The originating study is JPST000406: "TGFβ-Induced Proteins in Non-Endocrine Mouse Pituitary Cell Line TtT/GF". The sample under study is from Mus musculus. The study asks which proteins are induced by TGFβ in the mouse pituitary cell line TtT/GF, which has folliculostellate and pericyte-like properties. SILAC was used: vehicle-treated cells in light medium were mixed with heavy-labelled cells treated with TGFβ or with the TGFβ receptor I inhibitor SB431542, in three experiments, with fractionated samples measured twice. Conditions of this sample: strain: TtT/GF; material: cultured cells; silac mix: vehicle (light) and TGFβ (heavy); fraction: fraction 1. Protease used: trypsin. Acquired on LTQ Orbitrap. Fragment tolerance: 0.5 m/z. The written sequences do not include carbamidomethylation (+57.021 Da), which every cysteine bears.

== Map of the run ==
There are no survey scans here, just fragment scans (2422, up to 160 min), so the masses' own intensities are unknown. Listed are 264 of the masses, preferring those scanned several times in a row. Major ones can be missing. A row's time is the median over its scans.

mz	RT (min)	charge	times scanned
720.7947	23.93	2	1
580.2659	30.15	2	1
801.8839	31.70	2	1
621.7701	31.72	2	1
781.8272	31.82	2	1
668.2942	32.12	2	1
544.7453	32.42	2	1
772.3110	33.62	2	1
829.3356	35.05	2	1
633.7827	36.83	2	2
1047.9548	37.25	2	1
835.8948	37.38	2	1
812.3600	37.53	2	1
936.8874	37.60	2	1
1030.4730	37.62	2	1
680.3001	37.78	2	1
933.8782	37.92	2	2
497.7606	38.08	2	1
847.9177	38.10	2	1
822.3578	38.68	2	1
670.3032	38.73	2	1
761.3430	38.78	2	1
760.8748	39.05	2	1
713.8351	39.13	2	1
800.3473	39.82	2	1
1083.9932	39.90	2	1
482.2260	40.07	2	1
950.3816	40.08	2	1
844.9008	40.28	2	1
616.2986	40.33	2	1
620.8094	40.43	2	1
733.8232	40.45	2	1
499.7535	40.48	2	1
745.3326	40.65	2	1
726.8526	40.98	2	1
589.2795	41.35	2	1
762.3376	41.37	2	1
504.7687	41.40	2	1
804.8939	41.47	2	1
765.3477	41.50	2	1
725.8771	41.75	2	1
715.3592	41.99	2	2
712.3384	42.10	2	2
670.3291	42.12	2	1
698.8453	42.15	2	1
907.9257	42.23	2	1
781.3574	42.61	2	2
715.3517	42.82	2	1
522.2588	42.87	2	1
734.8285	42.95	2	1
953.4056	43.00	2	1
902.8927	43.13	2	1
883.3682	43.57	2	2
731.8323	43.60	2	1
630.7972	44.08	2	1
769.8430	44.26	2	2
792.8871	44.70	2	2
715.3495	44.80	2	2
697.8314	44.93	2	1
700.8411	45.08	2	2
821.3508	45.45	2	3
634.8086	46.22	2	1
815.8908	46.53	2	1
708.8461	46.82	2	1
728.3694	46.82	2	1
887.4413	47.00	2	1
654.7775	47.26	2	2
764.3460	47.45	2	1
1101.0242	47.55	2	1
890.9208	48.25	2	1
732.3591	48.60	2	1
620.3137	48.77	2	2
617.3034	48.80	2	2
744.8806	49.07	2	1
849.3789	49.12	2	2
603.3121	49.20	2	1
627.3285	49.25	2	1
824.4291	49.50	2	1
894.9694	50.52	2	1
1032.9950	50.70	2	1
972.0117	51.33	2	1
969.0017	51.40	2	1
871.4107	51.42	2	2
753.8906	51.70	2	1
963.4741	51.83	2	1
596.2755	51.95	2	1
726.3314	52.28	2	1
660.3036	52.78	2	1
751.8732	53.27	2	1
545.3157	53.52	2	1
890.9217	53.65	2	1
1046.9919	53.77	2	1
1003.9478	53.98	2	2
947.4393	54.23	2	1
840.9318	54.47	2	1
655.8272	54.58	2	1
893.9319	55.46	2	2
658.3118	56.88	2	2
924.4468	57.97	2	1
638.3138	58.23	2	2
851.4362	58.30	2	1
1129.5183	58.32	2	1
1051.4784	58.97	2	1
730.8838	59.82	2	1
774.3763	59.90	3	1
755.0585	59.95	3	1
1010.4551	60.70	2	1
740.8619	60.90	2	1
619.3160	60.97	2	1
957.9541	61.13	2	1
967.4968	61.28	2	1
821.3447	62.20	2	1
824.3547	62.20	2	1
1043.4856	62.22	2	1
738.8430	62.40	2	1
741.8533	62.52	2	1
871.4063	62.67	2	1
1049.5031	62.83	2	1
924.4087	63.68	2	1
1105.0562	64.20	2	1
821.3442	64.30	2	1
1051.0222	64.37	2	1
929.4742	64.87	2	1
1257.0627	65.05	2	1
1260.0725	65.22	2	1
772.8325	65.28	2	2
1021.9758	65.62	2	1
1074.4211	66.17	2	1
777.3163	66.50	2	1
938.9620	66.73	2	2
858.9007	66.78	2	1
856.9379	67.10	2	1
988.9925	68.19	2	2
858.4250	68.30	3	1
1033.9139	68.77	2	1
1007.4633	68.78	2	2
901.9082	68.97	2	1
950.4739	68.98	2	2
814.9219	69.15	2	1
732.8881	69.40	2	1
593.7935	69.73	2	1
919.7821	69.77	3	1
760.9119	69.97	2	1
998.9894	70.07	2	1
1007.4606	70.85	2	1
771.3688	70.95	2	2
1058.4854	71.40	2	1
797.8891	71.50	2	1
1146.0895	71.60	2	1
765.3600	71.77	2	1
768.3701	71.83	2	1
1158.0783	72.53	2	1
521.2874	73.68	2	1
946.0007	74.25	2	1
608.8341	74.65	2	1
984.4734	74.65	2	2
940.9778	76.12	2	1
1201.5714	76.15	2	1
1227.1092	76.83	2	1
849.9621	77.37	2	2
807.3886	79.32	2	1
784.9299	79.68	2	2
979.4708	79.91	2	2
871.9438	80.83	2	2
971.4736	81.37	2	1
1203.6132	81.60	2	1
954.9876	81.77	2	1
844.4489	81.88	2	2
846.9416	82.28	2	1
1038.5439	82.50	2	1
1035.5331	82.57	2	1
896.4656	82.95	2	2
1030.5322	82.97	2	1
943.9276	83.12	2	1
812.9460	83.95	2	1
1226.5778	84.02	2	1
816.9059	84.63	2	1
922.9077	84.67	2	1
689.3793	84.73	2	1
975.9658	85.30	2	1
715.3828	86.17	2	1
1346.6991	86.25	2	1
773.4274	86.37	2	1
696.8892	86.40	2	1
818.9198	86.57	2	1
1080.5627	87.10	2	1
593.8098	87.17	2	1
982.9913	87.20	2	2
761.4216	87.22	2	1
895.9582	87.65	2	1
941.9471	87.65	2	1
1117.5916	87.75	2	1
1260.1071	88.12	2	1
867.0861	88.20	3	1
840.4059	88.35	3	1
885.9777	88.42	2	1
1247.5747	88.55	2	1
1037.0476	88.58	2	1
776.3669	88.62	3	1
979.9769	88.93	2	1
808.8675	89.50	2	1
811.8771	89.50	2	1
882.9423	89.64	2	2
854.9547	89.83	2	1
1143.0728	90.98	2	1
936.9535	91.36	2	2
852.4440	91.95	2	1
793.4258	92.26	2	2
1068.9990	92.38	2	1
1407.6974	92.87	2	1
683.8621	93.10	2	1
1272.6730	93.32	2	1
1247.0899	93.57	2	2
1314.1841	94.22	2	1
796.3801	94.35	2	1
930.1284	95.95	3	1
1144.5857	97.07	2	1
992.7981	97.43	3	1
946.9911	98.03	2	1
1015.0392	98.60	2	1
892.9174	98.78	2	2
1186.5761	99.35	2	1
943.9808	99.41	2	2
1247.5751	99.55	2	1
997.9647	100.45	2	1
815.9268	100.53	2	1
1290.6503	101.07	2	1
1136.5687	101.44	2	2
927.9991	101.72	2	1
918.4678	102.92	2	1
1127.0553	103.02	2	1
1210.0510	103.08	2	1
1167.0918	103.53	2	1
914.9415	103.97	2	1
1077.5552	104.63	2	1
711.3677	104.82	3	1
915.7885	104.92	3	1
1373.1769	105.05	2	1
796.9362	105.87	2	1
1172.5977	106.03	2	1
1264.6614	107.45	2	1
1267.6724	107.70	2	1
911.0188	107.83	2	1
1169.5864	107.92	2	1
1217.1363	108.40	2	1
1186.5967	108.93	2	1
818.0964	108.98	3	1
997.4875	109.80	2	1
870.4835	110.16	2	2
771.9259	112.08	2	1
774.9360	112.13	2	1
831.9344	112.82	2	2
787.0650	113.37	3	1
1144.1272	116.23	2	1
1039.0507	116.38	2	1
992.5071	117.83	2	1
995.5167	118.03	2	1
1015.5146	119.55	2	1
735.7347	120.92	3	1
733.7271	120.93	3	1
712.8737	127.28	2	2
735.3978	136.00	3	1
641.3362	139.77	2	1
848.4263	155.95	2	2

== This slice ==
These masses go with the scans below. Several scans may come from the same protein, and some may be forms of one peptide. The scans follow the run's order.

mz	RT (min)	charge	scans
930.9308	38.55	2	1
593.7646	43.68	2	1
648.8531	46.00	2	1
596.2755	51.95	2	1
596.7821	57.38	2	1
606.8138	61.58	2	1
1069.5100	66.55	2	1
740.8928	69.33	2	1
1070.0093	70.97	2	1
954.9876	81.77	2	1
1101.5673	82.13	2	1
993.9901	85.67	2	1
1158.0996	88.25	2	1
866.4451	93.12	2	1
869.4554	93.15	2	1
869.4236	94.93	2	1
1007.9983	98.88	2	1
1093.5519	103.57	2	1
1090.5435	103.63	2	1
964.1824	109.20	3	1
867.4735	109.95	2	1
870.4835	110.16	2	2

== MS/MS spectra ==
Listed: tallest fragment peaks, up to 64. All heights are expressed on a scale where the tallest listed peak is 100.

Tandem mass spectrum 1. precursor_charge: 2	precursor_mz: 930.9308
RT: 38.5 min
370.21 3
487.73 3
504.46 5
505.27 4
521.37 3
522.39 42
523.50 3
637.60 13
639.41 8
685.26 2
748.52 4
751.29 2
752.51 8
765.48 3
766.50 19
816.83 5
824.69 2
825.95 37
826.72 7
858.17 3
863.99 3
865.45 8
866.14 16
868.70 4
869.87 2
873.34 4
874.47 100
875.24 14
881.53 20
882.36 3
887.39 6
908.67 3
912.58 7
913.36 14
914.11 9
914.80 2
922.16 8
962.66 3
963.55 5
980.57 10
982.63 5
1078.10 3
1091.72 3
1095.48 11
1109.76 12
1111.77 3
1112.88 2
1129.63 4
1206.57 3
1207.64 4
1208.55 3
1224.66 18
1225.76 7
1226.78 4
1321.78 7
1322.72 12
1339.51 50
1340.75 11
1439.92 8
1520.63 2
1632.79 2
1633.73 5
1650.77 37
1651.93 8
Labelled peaks: 522.39 y5+; 766.50 y7+ +ED; 1109.76 y10+ +EVD; 1650.77 y15+; 825.95 y15++; 874.47 y16++ +P; 752.51 b7+; 1095.48 b10+ +EVD; 1339.51 b12+ +ED; 504.46 y5-H2O+; 748.52 y7-H2O+; 1091.72 y10-H2O+; 1632.79 y15-H2O+; 1633.73 y15-NH3+; 865.45 y16-H2O++; 1322.72 b12-NH3+; 637.60 b6+ or y6+; 881.53 y8+ or b8+; 980.57 y9+ or b9+; 1224.66 y11+ or b11+; 922.16 parent-H2O++; 1651.93 y15+ M+1
Call: LPPNTNDEVDEDPTGNK(+6.02) 0.98

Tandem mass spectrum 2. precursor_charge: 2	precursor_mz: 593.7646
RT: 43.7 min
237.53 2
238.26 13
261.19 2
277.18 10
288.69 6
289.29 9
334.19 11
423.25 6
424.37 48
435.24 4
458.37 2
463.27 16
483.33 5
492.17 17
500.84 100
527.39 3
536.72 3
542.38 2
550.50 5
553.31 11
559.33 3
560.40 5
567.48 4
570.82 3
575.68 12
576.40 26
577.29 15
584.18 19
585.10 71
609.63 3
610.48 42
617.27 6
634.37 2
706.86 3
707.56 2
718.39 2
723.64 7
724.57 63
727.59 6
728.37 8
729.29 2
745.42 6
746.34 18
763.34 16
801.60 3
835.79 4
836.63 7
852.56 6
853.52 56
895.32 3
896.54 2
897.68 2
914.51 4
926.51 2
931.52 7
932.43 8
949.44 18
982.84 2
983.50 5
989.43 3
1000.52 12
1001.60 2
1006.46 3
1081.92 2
Labelled peaks: 238.26 y2+ +GR(+6.02); 424.37 y3+ +W; 553.31 y4+ +E; 610.48 y5+ +G; 724.57 y6+ +N; 853.52 y7+ +E; 1000.52 y8+ +F; 500.84 y8++; 334.19 b3+ +DAF; 463.27 b4+ +E; 634.37 b6+ +NG; 763.34 b7+ +E; 949.44 b8+ +W; 1006.46 b9+ +G; 983.50 y8-NH3+; 559.33 b5-H2O+; 617.27 b6-NH3+; 745.42 b7-H2O+; 746.34 b7-NH3+; 931.52 b8-H2O+; 932.43 b8-NH3+; 989.43 b9-NH3+; 435.24 a4+; 585.10 parent-H2O++; 1001.60 y8+ M+1
Call: DAFENGEWGR(+6.02) 0.99

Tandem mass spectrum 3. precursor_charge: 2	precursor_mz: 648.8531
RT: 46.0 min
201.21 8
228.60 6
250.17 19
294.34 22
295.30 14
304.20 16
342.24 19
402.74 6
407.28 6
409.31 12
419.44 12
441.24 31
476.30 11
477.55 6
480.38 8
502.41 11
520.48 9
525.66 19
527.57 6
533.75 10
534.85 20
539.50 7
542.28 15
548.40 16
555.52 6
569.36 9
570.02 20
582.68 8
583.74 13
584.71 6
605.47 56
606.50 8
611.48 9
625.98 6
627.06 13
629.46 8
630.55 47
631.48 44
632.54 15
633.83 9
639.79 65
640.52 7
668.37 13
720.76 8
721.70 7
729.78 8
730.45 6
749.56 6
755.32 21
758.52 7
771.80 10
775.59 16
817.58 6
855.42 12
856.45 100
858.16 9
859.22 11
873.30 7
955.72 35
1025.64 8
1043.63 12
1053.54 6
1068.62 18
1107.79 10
Labelled peaks: 539.50 y5+; 668.37 y6+ +E; 755.32 y7+ +S; 856.45 y8+ +T; 955.72 y9+ +V; 1068.62 y10+ +L; 534.85 y10++; 342.24 b3+ +DIL; 441.24 b4+ +V; 542.28 b5+ +T; 629.46 b6+ +S; 758.52 b7+ +E; 873.30 b8+ +D; 1043.63 b10+ +GI; 407.28 y4-NH3+; 855.42 b8-H2O+; 1025.64 b10-H2O+; 201.21 a2+; 730.45 a7+; 639.79 parent-H2O++
Call: DILVTSEDGITK(+6.02) 0.99

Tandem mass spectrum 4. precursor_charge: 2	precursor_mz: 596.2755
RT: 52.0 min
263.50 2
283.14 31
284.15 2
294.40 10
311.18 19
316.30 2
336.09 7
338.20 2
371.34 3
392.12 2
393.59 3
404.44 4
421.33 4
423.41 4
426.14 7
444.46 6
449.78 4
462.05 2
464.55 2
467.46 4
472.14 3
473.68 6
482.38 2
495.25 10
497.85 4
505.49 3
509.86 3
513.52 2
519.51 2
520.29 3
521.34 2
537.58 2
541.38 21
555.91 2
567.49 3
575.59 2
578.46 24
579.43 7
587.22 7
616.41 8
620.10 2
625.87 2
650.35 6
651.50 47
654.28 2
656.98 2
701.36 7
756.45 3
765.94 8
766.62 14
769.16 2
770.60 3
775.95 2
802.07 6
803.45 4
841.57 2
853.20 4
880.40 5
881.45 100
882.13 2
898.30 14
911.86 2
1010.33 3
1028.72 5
Labelled peaks: 294.40 y2+ +LR(+6.02); 423.41 y3+ +E; 651.50 y5+ +PM; 766.62 y6+ +D; 881.45 y7+ +D; 1028.72 y8+ +F; 311.18 b2+ +YF; 541.38 b4+ +DD; 898.30 b7+ +PME; 880.40 b7-H2O+; 283.14 a2+
Call: YFDDPMELR(+6.02) 0.99

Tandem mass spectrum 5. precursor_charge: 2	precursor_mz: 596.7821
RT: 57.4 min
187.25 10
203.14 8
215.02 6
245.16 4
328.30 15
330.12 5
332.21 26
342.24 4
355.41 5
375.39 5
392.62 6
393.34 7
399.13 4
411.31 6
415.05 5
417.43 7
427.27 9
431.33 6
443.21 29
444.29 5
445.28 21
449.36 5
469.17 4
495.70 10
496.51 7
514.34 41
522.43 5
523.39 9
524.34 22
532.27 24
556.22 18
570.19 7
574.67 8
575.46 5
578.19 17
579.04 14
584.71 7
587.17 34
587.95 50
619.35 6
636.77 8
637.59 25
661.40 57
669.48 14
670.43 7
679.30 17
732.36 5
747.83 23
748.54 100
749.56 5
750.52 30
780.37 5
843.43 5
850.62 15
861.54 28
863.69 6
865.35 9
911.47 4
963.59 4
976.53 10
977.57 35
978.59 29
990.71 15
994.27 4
Labelled peaks: 328.30 y2+ +FR(+6.02); 443.21 y3+ +D; 514.34 y4+ +A; 661.40 y5+ +F; 748.54 y6+ +S; 861.54 y7+ +I; 431.33 y7++; 990.71 y8+ +E; 203.14 b2+ +SD; 332.21 b3+ +E; 445.28 b4+ +I; 532.27 b5+ +S; 679.30 b6+ +F; 750.52 b7+ +A; 865.35 b8+ +D; 843.43 y7-H2O+; 427.27 b4-H2O+; 732.36 b7-H2O+; 587.95 parent-H2O++; 444.29 y3+ M+1; 749.56 y6+ M+1
Call: SDEISFADFR(+6.02) 0.99

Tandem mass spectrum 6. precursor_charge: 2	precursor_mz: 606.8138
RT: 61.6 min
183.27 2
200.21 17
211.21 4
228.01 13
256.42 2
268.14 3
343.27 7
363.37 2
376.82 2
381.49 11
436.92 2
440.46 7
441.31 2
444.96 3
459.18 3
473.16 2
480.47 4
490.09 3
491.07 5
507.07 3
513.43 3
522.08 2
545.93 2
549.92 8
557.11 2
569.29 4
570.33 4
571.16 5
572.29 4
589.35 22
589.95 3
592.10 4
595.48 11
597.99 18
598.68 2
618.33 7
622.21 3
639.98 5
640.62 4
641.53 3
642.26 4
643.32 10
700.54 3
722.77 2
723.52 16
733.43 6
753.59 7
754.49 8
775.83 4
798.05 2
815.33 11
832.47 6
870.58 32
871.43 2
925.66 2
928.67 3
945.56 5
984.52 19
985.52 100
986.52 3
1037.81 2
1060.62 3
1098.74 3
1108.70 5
Labelled peaks: 268.14 y2+ +DK(+6.02); 381.49 y3+ +L; 480.47 y4+ +V; 595.48 y5+ +D; 723.52 y6+ +Q; 870.58 y7+ +F; 985.52 y8+ +D; 1098.74 y9+ +L; 549.92 y9++; 343.27 b3+ +NLD; 618.33 b5+ +FQ; 733.43 b6+ +D; 832.47 b7+ +V; 945.56 b8+ +L; 1060.62 b9+ +D; 363.37 y3-H2O+; 211.21 b2-NH3+; 815.33 b7-NH3+; 200.21 a2+; 597.99 parent-H2O++; 871.43 y7+ M+1; 986.52 y8+ M+1
Call: NLDFQDVLDK(+6.02) 0.99

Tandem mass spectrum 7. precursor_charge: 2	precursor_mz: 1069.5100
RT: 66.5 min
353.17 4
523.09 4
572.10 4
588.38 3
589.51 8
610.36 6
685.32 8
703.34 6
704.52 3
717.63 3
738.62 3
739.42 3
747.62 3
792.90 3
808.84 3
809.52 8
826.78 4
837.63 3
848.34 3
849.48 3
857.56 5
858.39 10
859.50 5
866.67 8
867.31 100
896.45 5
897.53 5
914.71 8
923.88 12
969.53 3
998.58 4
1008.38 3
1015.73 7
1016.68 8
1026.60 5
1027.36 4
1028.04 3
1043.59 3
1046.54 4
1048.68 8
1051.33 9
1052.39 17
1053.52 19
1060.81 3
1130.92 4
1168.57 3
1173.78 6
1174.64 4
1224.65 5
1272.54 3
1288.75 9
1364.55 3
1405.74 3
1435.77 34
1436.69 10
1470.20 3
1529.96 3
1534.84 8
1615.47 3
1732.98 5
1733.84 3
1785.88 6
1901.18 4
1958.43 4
Labelled peaks: 353.17 y3+ +DGR(+6.02); 610.36 y6+ +SAV; 738.62 y7+ +Q; 809.52 y8+ +A; 896.45 y9+ +S; 1173.78 y11+ +NY; 1288.75 y12+ +D; 1435.77 y13+ +F; 1534.84 y14+ +V; 1732.98 y16+ +PT; 867.31 y16++; 923.88 y17++ +I; 703.34 b6+; 1785.88 b16+; 914.71 y17-H2O++; 685.32 b6-H2O+; 1224.65 b10-H2O+; 858.39 y16-H2O++ or y16-NH3++; 1060.81 parent-H2O++; 704.52 b6+ M+1; 1174.64 y11+ M+1; 1436.69 y13+ M+1; 1733.84 y16+ M+1
Call: EYIPTVFDNYSAQSAVDGR(+6.02) 0.99

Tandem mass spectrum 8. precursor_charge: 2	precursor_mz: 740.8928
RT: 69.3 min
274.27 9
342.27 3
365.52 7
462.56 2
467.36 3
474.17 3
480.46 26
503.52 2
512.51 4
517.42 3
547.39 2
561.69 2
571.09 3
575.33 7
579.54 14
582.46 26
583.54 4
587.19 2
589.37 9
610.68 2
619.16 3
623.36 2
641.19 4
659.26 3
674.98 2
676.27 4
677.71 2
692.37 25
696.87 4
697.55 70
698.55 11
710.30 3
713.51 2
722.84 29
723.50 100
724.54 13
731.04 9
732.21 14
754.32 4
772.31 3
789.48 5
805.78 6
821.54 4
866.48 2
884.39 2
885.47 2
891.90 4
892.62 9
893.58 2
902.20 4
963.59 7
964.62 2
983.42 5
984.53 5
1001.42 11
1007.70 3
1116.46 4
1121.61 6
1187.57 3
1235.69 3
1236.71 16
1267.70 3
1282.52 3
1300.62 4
Labelled peaks: 365.52 y3+ +AIR(+6.02); 480.46 y4+ +D; 579.54 y5+ +V; 692.37 y6+ +L; 892.62 y8+ +SI; 1007.70 y9+ +D; 1121.61 y10+ +N; 1236.71 y11+ +D; 474.17 b4+; 589.37 b5+ +D; 676.27 b6+ +S; 789.48 b7+ +I; 1001.42 b9+ +LV; 1187.57 b11+ +DA; 1300.62 b12+ +I; 342.27 b3-H2O+; 659.26 b6-NH3+; 884.39 b8-H2O+; 885.47 b8-NH3+; 732.21 parent-H2O++; 893.58 y8+ M+1
Call: MLDNDSILVDAIR(+6.02) 0.99

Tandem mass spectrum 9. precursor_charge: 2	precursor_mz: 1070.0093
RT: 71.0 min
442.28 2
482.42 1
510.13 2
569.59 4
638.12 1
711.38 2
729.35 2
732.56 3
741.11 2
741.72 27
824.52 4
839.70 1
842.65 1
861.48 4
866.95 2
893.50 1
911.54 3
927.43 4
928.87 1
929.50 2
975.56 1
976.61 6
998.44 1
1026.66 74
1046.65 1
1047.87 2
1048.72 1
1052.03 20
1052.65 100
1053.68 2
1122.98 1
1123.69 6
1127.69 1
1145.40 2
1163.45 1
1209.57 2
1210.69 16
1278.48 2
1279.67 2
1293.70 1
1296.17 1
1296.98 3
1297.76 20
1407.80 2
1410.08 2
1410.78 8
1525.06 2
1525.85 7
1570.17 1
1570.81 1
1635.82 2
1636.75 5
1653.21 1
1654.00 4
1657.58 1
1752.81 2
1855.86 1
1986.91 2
Labelled peaks: 482.42 y4+; 569.59 y5+ +S; 732.56 y6+ +Y; 861.48 y7+ +E; 976.61 y8+ +D; 1123.69 y9+ +F; 1210.69 y10+ +S; 1297.76 y11+ +S; 1410.78 y12+ +L; 1525.85 y13+ +D; 1654.00 y14+ +Q; 729.35 b7+; 929.50 b9+ +LS; 1407.80 b13+; 1570.81 b14+ +Y; 1635.82 y14-H2O+; 1636.75 y14-NH3+; 824.52 b8-H2O+; 911.54 b9-H2O+
Call: LGESVQDLSSFDEYSSELK(+6.02) 0.99

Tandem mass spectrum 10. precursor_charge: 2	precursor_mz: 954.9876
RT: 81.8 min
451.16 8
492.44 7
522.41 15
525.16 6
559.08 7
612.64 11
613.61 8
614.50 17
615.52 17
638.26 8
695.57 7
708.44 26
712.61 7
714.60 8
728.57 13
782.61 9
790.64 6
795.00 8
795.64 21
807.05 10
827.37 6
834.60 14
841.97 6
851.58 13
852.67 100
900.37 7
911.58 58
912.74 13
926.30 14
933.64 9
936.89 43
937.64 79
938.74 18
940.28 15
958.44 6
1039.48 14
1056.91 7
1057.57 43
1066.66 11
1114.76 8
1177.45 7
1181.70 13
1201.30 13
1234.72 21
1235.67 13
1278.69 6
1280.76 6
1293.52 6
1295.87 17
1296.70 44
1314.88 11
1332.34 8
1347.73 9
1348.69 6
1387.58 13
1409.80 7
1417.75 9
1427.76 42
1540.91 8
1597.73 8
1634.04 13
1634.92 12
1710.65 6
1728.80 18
Labelled peaks: 522.41 y4+; 708.44 y6+ +GE; 795.64 y7+ +S; 852.67 y8+ +G; 1066.66 y10+ +DV; 1181.70 y11+ +D; 1296.70 y12+ +D; 1427.76 y13+ +M; 714.60 y13++; 1540.91 y14+ +L; 841.97 y16++ +AA; 728.57 b7+; 958.44 b9+ +DD; 1057.57 b10+ +V; 1114.76 b11+ +G; 1387.58 b14+ +SGE; 1728.80 b17+ +DLL; 834.60 y8-H2O+; 933.64 y9-H2O+; 1278.69 y12-H2O+; 1409.80 y13-H2O+; 1039.48 b10-H2O+; 1597.73 b16-H2O+
Call: LLAALMDDDVGSGEDLLR(+6.02) 0.99

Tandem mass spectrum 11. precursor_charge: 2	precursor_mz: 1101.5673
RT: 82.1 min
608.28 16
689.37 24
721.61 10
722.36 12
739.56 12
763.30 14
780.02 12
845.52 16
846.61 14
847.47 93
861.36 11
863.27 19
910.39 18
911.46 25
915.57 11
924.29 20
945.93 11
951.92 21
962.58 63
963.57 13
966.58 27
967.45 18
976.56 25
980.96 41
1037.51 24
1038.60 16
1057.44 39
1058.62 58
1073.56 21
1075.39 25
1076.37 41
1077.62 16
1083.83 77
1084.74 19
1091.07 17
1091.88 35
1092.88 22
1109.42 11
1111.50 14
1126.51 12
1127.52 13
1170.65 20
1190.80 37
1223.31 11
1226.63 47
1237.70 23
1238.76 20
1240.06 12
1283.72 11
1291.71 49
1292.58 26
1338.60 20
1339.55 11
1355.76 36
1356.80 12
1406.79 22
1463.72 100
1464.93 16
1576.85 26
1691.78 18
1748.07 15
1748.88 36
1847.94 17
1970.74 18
Labelled peaks: 847.47 y7+; 962.58 y8+ +D; 1190.80 y10+ +VE; 1291.71 y11+ +T; 1406.79 y12+ +D; 1463.72 y13+ +G; 1576.85 y14+ +I; 1691.78 y15+ +D; 1748.88 y16+ +G; 1847.94 y17+ +V; 980.96 y18++ +L; 1037.51 y19++ +I; 739.56 b7+; 911.46 b9+ +GD; 1355.76 b13+; 1073.56 y9-H2O+; 721.61 b7-H2O+; 1338.60 b13-NH3+; 963.57 y8+ M+1; 1292.58 y11+ M+1; 1339.55 b13-NH3+ M+1; 1356.80 b13+ M+1
Call: QILVGDIGDTVEDPYTSFVK(+6.02) 0.99

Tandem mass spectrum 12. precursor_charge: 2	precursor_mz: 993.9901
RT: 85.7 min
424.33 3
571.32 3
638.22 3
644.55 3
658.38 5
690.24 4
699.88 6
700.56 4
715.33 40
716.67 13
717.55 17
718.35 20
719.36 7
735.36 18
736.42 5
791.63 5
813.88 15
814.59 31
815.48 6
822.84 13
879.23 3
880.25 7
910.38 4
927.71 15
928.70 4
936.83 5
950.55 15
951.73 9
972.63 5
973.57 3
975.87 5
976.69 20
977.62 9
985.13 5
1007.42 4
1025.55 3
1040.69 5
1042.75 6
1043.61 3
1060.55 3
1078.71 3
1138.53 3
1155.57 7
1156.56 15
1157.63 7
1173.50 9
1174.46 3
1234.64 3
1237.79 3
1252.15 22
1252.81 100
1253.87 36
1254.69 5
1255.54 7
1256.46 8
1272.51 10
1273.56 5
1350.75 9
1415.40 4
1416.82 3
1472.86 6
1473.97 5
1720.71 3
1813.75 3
Labelled peaks: 424.33 y4+; 571.32 y5+ +F; 658.38 y6+ +S; 715.33 y7+ +G; 814.59 y8+ +V; 1040.69 y10+ +LI; 1252.81 y12+ +PD; 1472.86 y14+ +GY; 822.84 y16++ +GN; 735.36 b7+; 1060.55 b10+ +PDL; 1173.50 b11+ +I; 1272.51 b12+ +V; 1416.82 b14+ +GS; 910.38 y9-NH3+; 1138.53 y11-NH3+; 1234.64 y12-H2O+; 718.35 b7-NH3+; 1156.56 b11-NH3+; 1255.54 b12-NH3+; 927.71 y9+ or y18-H2O++; 985.13 parent-H2O++; 719.36 b7-NH3+ M+1; 736.42 b7+ M+1; 1157.63 b11-NH3+ M+1; 1174.46 b11+ M+1; 1253.87 y12+ M+1; 1273.56 b12+ M+1; 1473.97 y14+ M+1
Call: DLDGNGYPDLIVGSFGVDK(+6.02) 0.99

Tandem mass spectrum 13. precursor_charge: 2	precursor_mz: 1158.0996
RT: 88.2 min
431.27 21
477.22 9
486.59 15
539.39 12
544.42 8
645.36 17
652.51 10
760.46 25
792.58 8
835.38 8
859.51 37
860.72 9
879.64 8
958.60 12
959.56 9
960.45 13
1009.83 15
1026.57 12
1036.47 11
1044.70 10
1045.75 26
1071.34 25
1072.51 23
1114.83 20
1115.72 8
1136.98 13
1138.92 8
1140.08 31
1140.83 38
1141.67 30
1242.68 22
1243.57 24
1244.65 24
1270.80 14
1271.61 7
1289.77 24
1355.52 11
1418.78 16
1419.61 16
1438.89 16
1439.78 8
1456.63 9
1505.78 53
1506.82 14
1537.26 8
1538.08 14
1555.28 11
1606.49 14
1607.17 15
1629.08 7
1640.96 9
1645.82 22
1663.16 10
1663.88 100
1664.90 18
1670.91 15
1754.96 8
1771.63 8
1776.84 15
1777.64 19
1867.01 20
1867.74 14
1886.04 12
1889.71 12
Labelled peaks: 431.27 y3+ +YDK(+6.02); 544.42 y4+ +I; 760.46 y6+ +DT; 859.51 y7+ +V; 958.60 y8+ +V; 1045.75 y9+ +S; 1289.77 y11+ +ED; 1418.78 y12+ +E; 1505.78 y13+ +S; 1663.88 y15+ +GT; 1776.84 y16+ +L; 539.39 b5+; 652.51 b6+ +L; 1026.57 b10+; 1270.80 b12+ +ED; 1670.91 b16+; 1645.82 y15-H2O+; 792.58 b8-H2O+; 879.64 b9-H2O+; 1438.89 b14-H2O+; 1754.96 b17-NH3+; 1867.01 b18-H2O+; 645.36 y5+ or y11++; 959.56 y8+ M+1; 1419.61 y12+ M+1; 1506.82 y13+ M+1; 1664.90 y15+ M+1
Call: LLAQLLGTSEEDSVVDTIYDK(+6.02) 0.99

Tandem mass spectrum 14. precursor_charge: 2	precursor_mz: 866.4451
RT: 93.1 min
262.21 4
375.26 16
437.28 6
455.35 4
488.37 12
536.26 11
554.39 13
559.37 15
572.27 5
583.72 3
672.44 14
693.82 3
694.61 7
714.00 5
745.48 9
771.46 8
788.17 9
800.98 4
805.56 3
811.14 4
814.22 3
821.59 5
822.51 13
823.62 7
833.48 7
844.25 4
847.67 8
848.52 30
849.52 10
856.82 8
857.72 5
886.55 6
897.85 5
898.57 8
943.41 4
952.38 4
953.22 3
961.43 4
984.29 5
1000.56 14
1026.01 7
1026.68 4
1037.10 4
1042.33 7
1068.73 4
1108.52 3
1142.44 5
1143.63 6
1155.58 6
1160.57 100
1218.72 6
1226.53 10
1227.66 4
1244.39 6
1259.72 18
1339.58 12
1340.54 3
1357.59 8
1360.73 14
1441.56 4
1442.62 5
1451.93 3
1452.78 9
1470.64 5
Labelled peaks: 262.21 y2+ +DK; 375.26 y3+ +L; 488.37 y4+ +L; 559.37 y5+ +A; 672.44 y6+ +L; 771.46 y7+ +V; 886.55 y8+ +D; 1000.56 y9+ +N; 1160.57 y10+ +C; 1259.72 y11+ +V; 1360.73 y12+ +T; 745.48 y13++ +E; 572.27 b5+; 961.43 b8+ +CND; 1357.59 b12+; 1470.64 b13+ +L; 1143.63 y10-NH3+; 455.35 b4-H2O+; 554.39 b5-H2O+; 943.41 b8-H2O+; 1155.58 b10-H2O+; 1226.53 b11-H2O+; 1339.58 b12-H2O+; 1452.78 b13-H2O+; 1340.54 b12-H2O+ M+1
Call: ELETVCNDVLALLDK 0.99

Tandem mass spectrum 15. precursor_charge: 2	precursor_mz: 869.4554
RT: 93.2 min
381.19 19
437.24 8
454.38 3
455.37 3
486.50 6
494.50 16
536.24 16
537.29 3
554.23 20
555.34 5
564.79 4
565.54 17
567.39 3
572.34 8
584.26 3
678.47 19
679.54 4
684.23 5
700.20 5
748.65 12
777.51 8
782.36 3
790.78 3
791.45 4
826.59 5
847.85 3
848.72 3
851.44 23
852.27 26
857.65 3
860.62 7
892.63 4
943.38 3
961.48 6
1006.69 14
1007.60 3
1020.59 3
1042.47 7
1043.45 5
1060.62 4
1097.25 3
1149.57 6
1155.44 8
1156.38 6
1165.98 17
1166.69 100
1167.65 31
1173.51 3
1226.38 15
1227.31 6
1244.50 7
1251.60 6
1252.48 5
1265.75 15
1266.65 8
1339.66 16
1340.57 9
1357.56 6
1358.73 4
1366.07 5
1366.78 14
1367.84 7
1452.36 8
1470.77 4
Relative to scan 14, this peptide measures about 6.02 Da heavier. The peaks in common include scan 14's b5+, b8+ and b13+. Moved by the same mass: that scan's y3+ to 381.19, y4+ to 494.50, y5+ to 565.54, y6+ to 678.47, y7+ to 777.51.
Labelled peaks: 381.19 y3+ +LDK(+6.02); 494.50 y4+ +L; 565.54 y5+ +A; 678.47 y6+ +L; 777.51 y7+ +V; 892.63 y8+ +D; 1006.69 y9+ +N; 1166.69 y10+ +C; 1265.75 y11+ +V; 1366.78 y12+ +T; 748.65 y13++ +E; 572.34 b5+; 961.48 b8+ +CND; 1060.62 b9+ +V; 1173.51 b10+ +L; 1244.50 b11+ +A; 1470.77 b13+ +LL; 1149.57 y10-NH3+; 455.37 b4-H2O+; 554.23 b5-H2O+; 943.38 b8-H2O+; 1042.47 b9-H2O+; 1339.66 b12-H2O+; 860.62 parent-H2O++; 679.54 y6+ M+1; 1007.60 y9+ M+1; 1167.65 y10+ M+1; 1266.65 y11+ M+1; 1340.57 b12-H2O+ M+1; 1367.84 y12+ M+1
Call: ELETVCNDVLALLDK(+6.02) 0.99

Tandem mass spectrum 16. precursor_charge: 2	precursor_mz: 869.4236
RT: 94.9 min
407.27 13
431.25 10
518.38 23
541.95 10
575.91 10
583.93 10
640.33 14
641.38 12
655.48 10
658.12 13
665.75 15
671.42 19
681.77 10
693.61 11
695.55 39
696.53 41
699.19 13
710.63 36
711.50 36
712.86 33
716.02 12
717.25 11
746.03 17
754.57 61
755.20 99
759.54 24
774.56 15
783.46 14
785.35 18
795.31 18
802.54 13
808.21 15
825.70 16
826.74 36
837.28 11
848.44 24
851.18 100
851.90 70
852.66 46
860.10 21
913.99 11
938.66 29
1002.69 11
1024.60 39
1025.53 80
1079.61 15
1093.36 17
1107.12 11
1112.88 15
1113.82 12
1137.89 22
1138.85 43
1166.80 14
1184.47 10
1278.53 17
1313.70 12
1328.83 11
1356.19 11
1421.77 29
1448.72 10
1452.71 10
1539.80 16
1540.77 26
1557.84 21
Labelled peaks: 407.27 y3+ +LLR(+6.02); 938.66 y7+; 1025.53 y8+ +S; 1138.85 y9+ +L; 1421.77 y12+ +PDA; 755.20 y13++ +S; 1557.84 b14+; 518.38 y4-H2O+; 783.46 b8-NH3+; 1184.47 b11-H2O+; 1313.70 b12-H2O+; 1539.80 b14-H2O+; 1540.77 b14-NH3+
Call: DNSPDALSSWEELLR(+6.02) 0.99

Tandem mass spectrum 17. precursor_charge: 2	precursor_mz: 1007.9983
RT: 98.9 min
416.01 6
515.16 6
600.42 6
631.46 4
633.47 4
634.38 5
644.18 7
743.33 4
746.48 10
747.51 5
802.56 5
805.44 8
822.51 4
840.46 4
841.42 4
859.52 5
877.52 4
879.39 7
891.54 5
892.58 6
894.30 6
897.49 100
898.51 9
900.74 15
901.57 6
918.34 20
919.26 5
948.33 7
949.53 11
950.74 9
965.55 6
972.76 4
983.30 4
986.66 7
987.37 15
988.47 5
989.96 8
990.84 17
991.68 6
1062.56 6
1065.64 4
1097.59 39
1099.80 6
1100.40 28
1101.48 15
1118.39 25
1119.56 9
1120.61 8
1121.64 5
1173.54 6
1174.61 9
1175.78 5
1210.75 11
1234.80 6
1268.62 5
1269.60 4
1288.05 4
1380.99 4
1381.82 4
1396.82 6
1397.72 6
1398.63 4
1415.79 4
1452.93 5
Labelled peaks: 743.33 y6+; 897.49 y8+ +PG; 1097.59 y10+ +SL; 1210.75 y11+ +I; 1396.82 y12+ +W; 805.44 b6+; 918.34 b7+ +I; 1118.39 b9+ +SL; 879.39 y8-H2O+; 987.37 b8-H2O+; 1100.40 b9-H2O+; 898.51 y8+ M+1; 919.26 b7+ M+1; 1101.48 b9-H2O+ M+1; 1119.56 b9+ M+1; 1397.72 y12+ M+1
Call: DIQDFWISLPGTLCSEK(+6.02) 0.90

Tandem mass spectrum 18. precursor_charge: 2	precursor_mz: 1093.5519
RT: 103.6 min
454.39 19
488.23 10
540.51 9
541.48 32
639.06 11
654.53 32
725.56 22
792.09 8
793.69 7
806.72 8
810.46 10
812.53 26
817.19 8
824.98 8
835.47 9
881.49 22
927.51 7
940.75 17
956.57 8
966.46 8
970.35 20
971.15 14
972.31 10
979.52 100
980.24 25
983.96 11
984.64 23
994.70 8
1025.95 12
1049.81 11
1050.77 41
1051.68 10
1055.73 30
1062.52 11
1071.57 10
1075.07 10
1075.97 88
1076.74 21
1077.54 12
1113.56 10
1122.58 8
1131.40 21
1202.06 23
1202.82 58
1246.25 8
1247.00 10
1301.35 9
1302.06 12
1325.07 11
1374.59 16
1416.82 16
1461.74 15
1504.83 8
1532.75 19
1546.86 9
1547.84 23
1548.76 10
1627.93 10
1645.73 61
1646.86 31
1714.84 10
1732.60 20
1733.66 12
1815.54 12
Labelled peaks: 454.39 y4+; 541.48 y5+ +S; 654.53 y6+ +L; 725.56 y7+ +A; 812.53 y8+ +S; 940.75 y9+ +Q; 1055.73 y10+ +D; 1202.82 y11+ +F; 1416.82 y13+ +DV; 1547.84 y14+ +M; 881.49 y16++ +TI; 979.52 y18++ +PV; 984.64 b9+; 1374.59 b12+ +FDQ; 1461.74 b13+ +S; 1532.75 b14+ +A; 1645.73 b15+ +L; 966.46 b9-H2O+; 1113.56 b10-H2O+; 1627.93 b15-H2O+; 1714.84 b16-H2O+; 956.57 a9+; 1504.83 a14+; 1548.76 y14+ M+1; 1646.86 b15+ M+1
Call: DIPVTIMDVFDQSALSTEAK(+6.02) 0.99

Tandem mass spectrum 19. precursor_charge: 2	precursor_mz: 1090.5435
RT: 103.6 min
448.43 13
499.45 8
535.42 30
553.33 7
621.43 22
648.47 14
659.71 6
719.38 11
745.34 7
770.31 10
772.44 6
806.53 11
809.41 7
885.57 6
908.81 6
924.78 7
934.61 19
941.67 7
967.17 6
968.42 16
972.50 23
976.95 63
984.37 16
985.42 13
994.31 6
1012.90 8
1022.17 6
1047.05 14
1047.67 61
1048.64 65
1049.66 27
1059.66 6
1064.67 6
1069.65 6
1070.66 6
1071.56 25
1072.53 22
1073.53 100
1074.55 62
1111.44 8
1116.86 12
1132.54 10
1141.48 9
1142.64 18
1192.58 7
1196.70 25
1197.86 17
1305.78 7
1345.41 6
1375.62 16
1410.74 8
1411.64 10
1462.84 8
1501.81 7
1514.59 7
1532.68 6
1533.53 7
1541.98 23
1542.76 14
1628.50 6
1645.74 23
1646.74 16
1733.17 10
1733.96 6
Compared with scan 18, this peptide measures about 6.02 Da lighter. Moved by the same mass: that scan's y4+ to 448.43, y5+ to 535.42, y6+ to 648.47, y7+ to 719.38, y8+ to 806.53.
Labelled peaks: 448.43 y4+; 535.42 y5+ +S; 648.47 y6+ +L; 719.38 y7+ +A; 806.53 y8+ +S; 934.61 y9+ +Q; 1049.66 y10+ +D; 1196.70 y11+ +F; 1410.74 y13+ +DV; 1541.98 y14+ +M; 976.95 y18++; 885.57 b8+; 621.43 b6-H2O+; 1197.86 y11+ M+1
Call: DIPVTIMDVFDQSALSTEAK 0.99

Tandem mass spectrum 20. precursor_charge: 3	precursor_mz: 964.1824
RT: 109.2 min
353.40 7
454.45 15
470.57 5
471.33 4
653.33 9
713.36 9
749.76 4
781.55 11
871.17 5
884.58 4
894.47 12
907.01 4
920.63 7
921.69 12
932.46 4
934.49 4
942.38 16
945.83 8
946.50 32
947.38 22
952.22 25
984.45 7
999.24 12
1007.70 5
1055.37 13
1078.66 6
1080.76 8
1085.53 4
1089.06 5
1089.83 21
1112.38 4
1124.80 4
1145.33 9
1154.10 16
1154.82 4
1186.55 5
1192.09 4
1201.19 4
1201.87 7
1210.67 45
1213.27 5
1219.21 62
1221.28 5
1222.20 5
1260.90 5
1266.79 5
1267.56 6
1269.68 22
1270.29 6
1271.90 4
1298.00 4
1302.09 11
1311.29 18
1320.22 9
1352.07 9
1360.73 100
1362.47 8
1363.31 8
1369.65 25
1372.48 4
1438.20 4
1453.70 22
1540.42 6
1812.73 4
Labelled peaks: 454.45 y4+; 653.33 y6+ +QA; 781.55 y7+ +Q; 894.47 y8+ +I; 1007.70 y9+ +L; 1078.66 y10+ +A; 946.50 y18++; 1089.83 y21++ +GND; 1154.10 y22++ +E; 1210.67 y23++ +L; 713.36 b6+; 1112.38 b10+; 1453.70 b13+ +ELV; 1812.73 b17+; 907.01 b17++; 942.38 b18++ +A; 999.24 b19++ +L; 1055.37 b20++ +I; 1219.21 b23++ +QQA; 1269.68 b24++ +T; 1320.22 b25++ +T; 1369.65 b26++ +V; 1145.33 y22-H2O++; 1311.29 b25-H2O++; 1360.73 b26-H2O++
Call: DELILEGNDIELVSNSAALIQQATTVK(+6.02) 0.99

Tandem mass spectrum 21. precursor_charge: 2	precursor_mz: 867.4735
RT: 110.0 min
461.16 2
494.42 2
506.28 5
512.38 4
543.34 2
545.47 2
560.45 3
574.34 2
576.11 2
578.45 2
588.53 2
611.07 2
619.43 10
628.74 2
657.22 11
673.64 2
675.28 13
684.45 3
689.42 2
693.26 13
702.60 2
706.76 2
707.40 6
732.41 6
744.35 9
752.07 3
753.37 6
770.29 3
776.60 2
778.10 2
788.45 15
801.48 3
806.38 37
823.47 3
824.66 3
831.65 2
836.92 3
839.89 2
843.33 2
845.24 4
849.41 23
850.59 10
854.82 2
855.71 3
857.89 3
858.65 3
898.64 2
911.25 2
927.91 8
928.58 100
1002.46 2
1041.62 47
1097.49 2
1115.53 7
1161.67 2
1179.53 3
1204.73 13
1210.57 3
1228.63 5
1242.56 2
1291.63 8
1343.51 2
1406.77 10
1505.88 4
Labelled peaks: 506.28 y4+; 619.43 y5+ +L; 732.41 y6+ +I; 928.58 y8+ +PV; 1041.62 y9+ +L; 1204.73 y10+ +Y; 1291.63 y11+ +S; 1406.77 y12+ +D; 1505.88 y13+ +V; 753.37 y13++; 693.26 b6+; 806.38 b7+ +L; 1002.46 b9+ +PV; 1115.53 b10+ +I; 1228.63 b11+ +L; 744.35 y13-H2O++; 675.28 b6-H2O+; 788.45 b7-H2O+; 1097.49 b10-H2O+; 1210.57 b11-H2O+
Call: EVVDSYLPVILDMIK 0.99

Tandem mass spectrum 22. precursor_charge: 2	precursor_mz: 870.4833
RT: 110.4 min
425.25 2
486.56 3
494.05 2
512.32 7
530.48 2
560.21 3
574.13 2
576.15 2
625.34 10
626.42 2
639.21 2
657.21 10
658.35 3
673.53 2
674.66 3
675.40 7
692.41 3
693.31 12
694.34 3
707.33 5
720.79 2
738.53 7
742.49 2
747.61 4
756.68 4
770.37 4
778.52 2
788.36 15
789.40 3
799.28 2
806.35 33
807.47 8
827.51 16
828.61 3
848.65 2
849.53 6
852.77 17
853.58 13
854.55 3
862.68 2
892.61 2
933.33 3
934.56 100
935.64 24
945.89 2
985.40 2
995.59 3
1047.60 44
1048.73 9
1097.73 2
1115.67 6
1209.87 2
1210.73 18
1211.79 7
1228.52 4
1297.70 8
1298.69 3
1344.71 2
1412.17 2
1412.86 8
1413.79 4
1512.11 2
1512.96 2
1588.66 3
Compared with scan 21, the neutral mass is about 6.02 Da heavier. The peaks in common include that scan's b6+, b7+ and b10+. Moved by the same mass: scan 21's y5+ to 625.34, y6+ to 738.53, y8+ to 934.56, y9+ to 1047.60, y10+ to 1210.73.
Labelled peaks: 625.34 y5+; 738.53 y6+ +I; 934.56 y8+ +PV; 1047.60 y9+ +L; 1210.73 y10+ +Y; 1297.70 y11+ +S; 1412.86 y12+ +D; 756.68 y13++ +V; 693.31 b6+; 806.35 b7+ +L; 1115.67 b10+ +PVI; 425.25 b4-H2O+; 675.40 b6-H2O+; 788.36 b7-H2O+; 1097.73 b10-H2O+; 626.42 y5+ M+1; 694.34 b6+ M+1; 807.47 b7+ M+1; 935.64 y8+ M+1; 1048.73 y9+ M+1; 1211.79 y10+ M+1; 1298.69 y11+ M+1; 1413.79 y12+ M+1
Call: EVVDSYLPVILDMIK(+6.02) 0.99

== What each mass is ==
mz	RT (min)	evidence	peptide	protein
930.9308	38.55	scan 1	LPPNTNDEVDEDPTGNK(+6.02)	Sf3b3
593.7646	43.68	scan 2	DAFENGEWGR(+6.02)	Aldh1l2
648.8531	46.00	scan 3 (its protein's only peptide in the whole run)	DILVTSEDGITK(+6.02)	Eci3 (or a close relative) (rests on one peptide)
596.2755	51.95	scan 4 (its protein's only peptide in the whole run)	YFDDPMELR(+6.02)	Arfgap3 (rests on one peptide)
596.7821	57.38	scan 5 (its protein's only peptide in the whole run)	SDEISFADFR(+6.02)	Rab3gap1 (rests on one peptide)
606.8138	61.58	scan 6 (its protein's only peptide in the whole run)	NLDFQDVLDK(+6.02)	Rtcb (rests on one peptide)
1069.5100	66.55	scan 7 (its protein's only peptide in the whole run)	EYIPTVFDNYSAQSAVDGR(+6.02)	Rhog (rests on one peptide)
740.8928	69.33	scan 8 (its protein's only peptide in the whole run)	MLDNDSILVDAIR(+6.02)	Cnot3 (rests on one peptide)
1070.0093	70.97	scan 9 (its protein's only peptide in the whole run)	LGESVQDLSSFDEYSSELK(+6.02)	Atp6v1h (rests on one peptide)
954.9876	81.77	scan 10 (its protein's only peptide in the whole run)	LLAALMDDDVGSGEDLLR(+6.02)	Tln2 (rests on one peptide)
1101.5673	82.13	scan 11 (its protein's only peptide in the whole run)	QILVGDIGDTVEDPYTSFVK(+6.02)	Cfl2 (rests on one peptide)
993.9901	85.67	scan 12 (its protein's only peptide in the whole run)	DLDGNGYPDLIVGSFGVDK(+6.02)	Itga5 (rests on one peptide)
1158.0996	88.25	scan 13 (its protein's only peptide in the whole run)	LLAQLLGTSEEDSVVDTIYDK(+6.02)	Myg1 (rests on one peptide)
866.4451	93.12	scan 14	ELETVCNDVLALLDK	Ywhah
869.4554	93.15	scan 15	ELETVCNDVLALLDK(+6.02)	Ywhah
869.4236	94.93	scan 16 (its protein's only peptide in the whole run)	DNSPDALSSWEELLR(+6.02)	Pbxip1 (rests on one peptide)
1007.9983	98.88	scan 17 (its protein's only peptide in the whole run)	DIQDFWISLPGTLCSEK(+6.02)	Gpc1 (rests on one peptide)
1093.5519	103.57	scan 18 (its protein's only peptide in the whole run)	DIPVTIMDVFDQSALSTEAK(+6.02)	Spg21 (rests on one peptide)
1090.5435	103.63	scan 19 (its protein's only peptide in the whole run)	DIPVTIMDVFDQSALSTEAK	Spg21 (rests on one peptide)
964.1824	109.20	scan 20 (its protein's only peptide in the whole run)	DELILEGNDIELVSNSAALIQQATTVK(+6.02)	Rpl9 (rests on one peptide)
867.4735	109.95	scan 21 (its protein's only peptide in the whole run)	EVVDSYLPVILDMIK	Psap (rests on one peptide)
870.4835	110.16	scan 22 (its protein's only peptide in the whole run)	EVVDSYLPVILDMIK(+6.02)	Psap (rests on one peptide)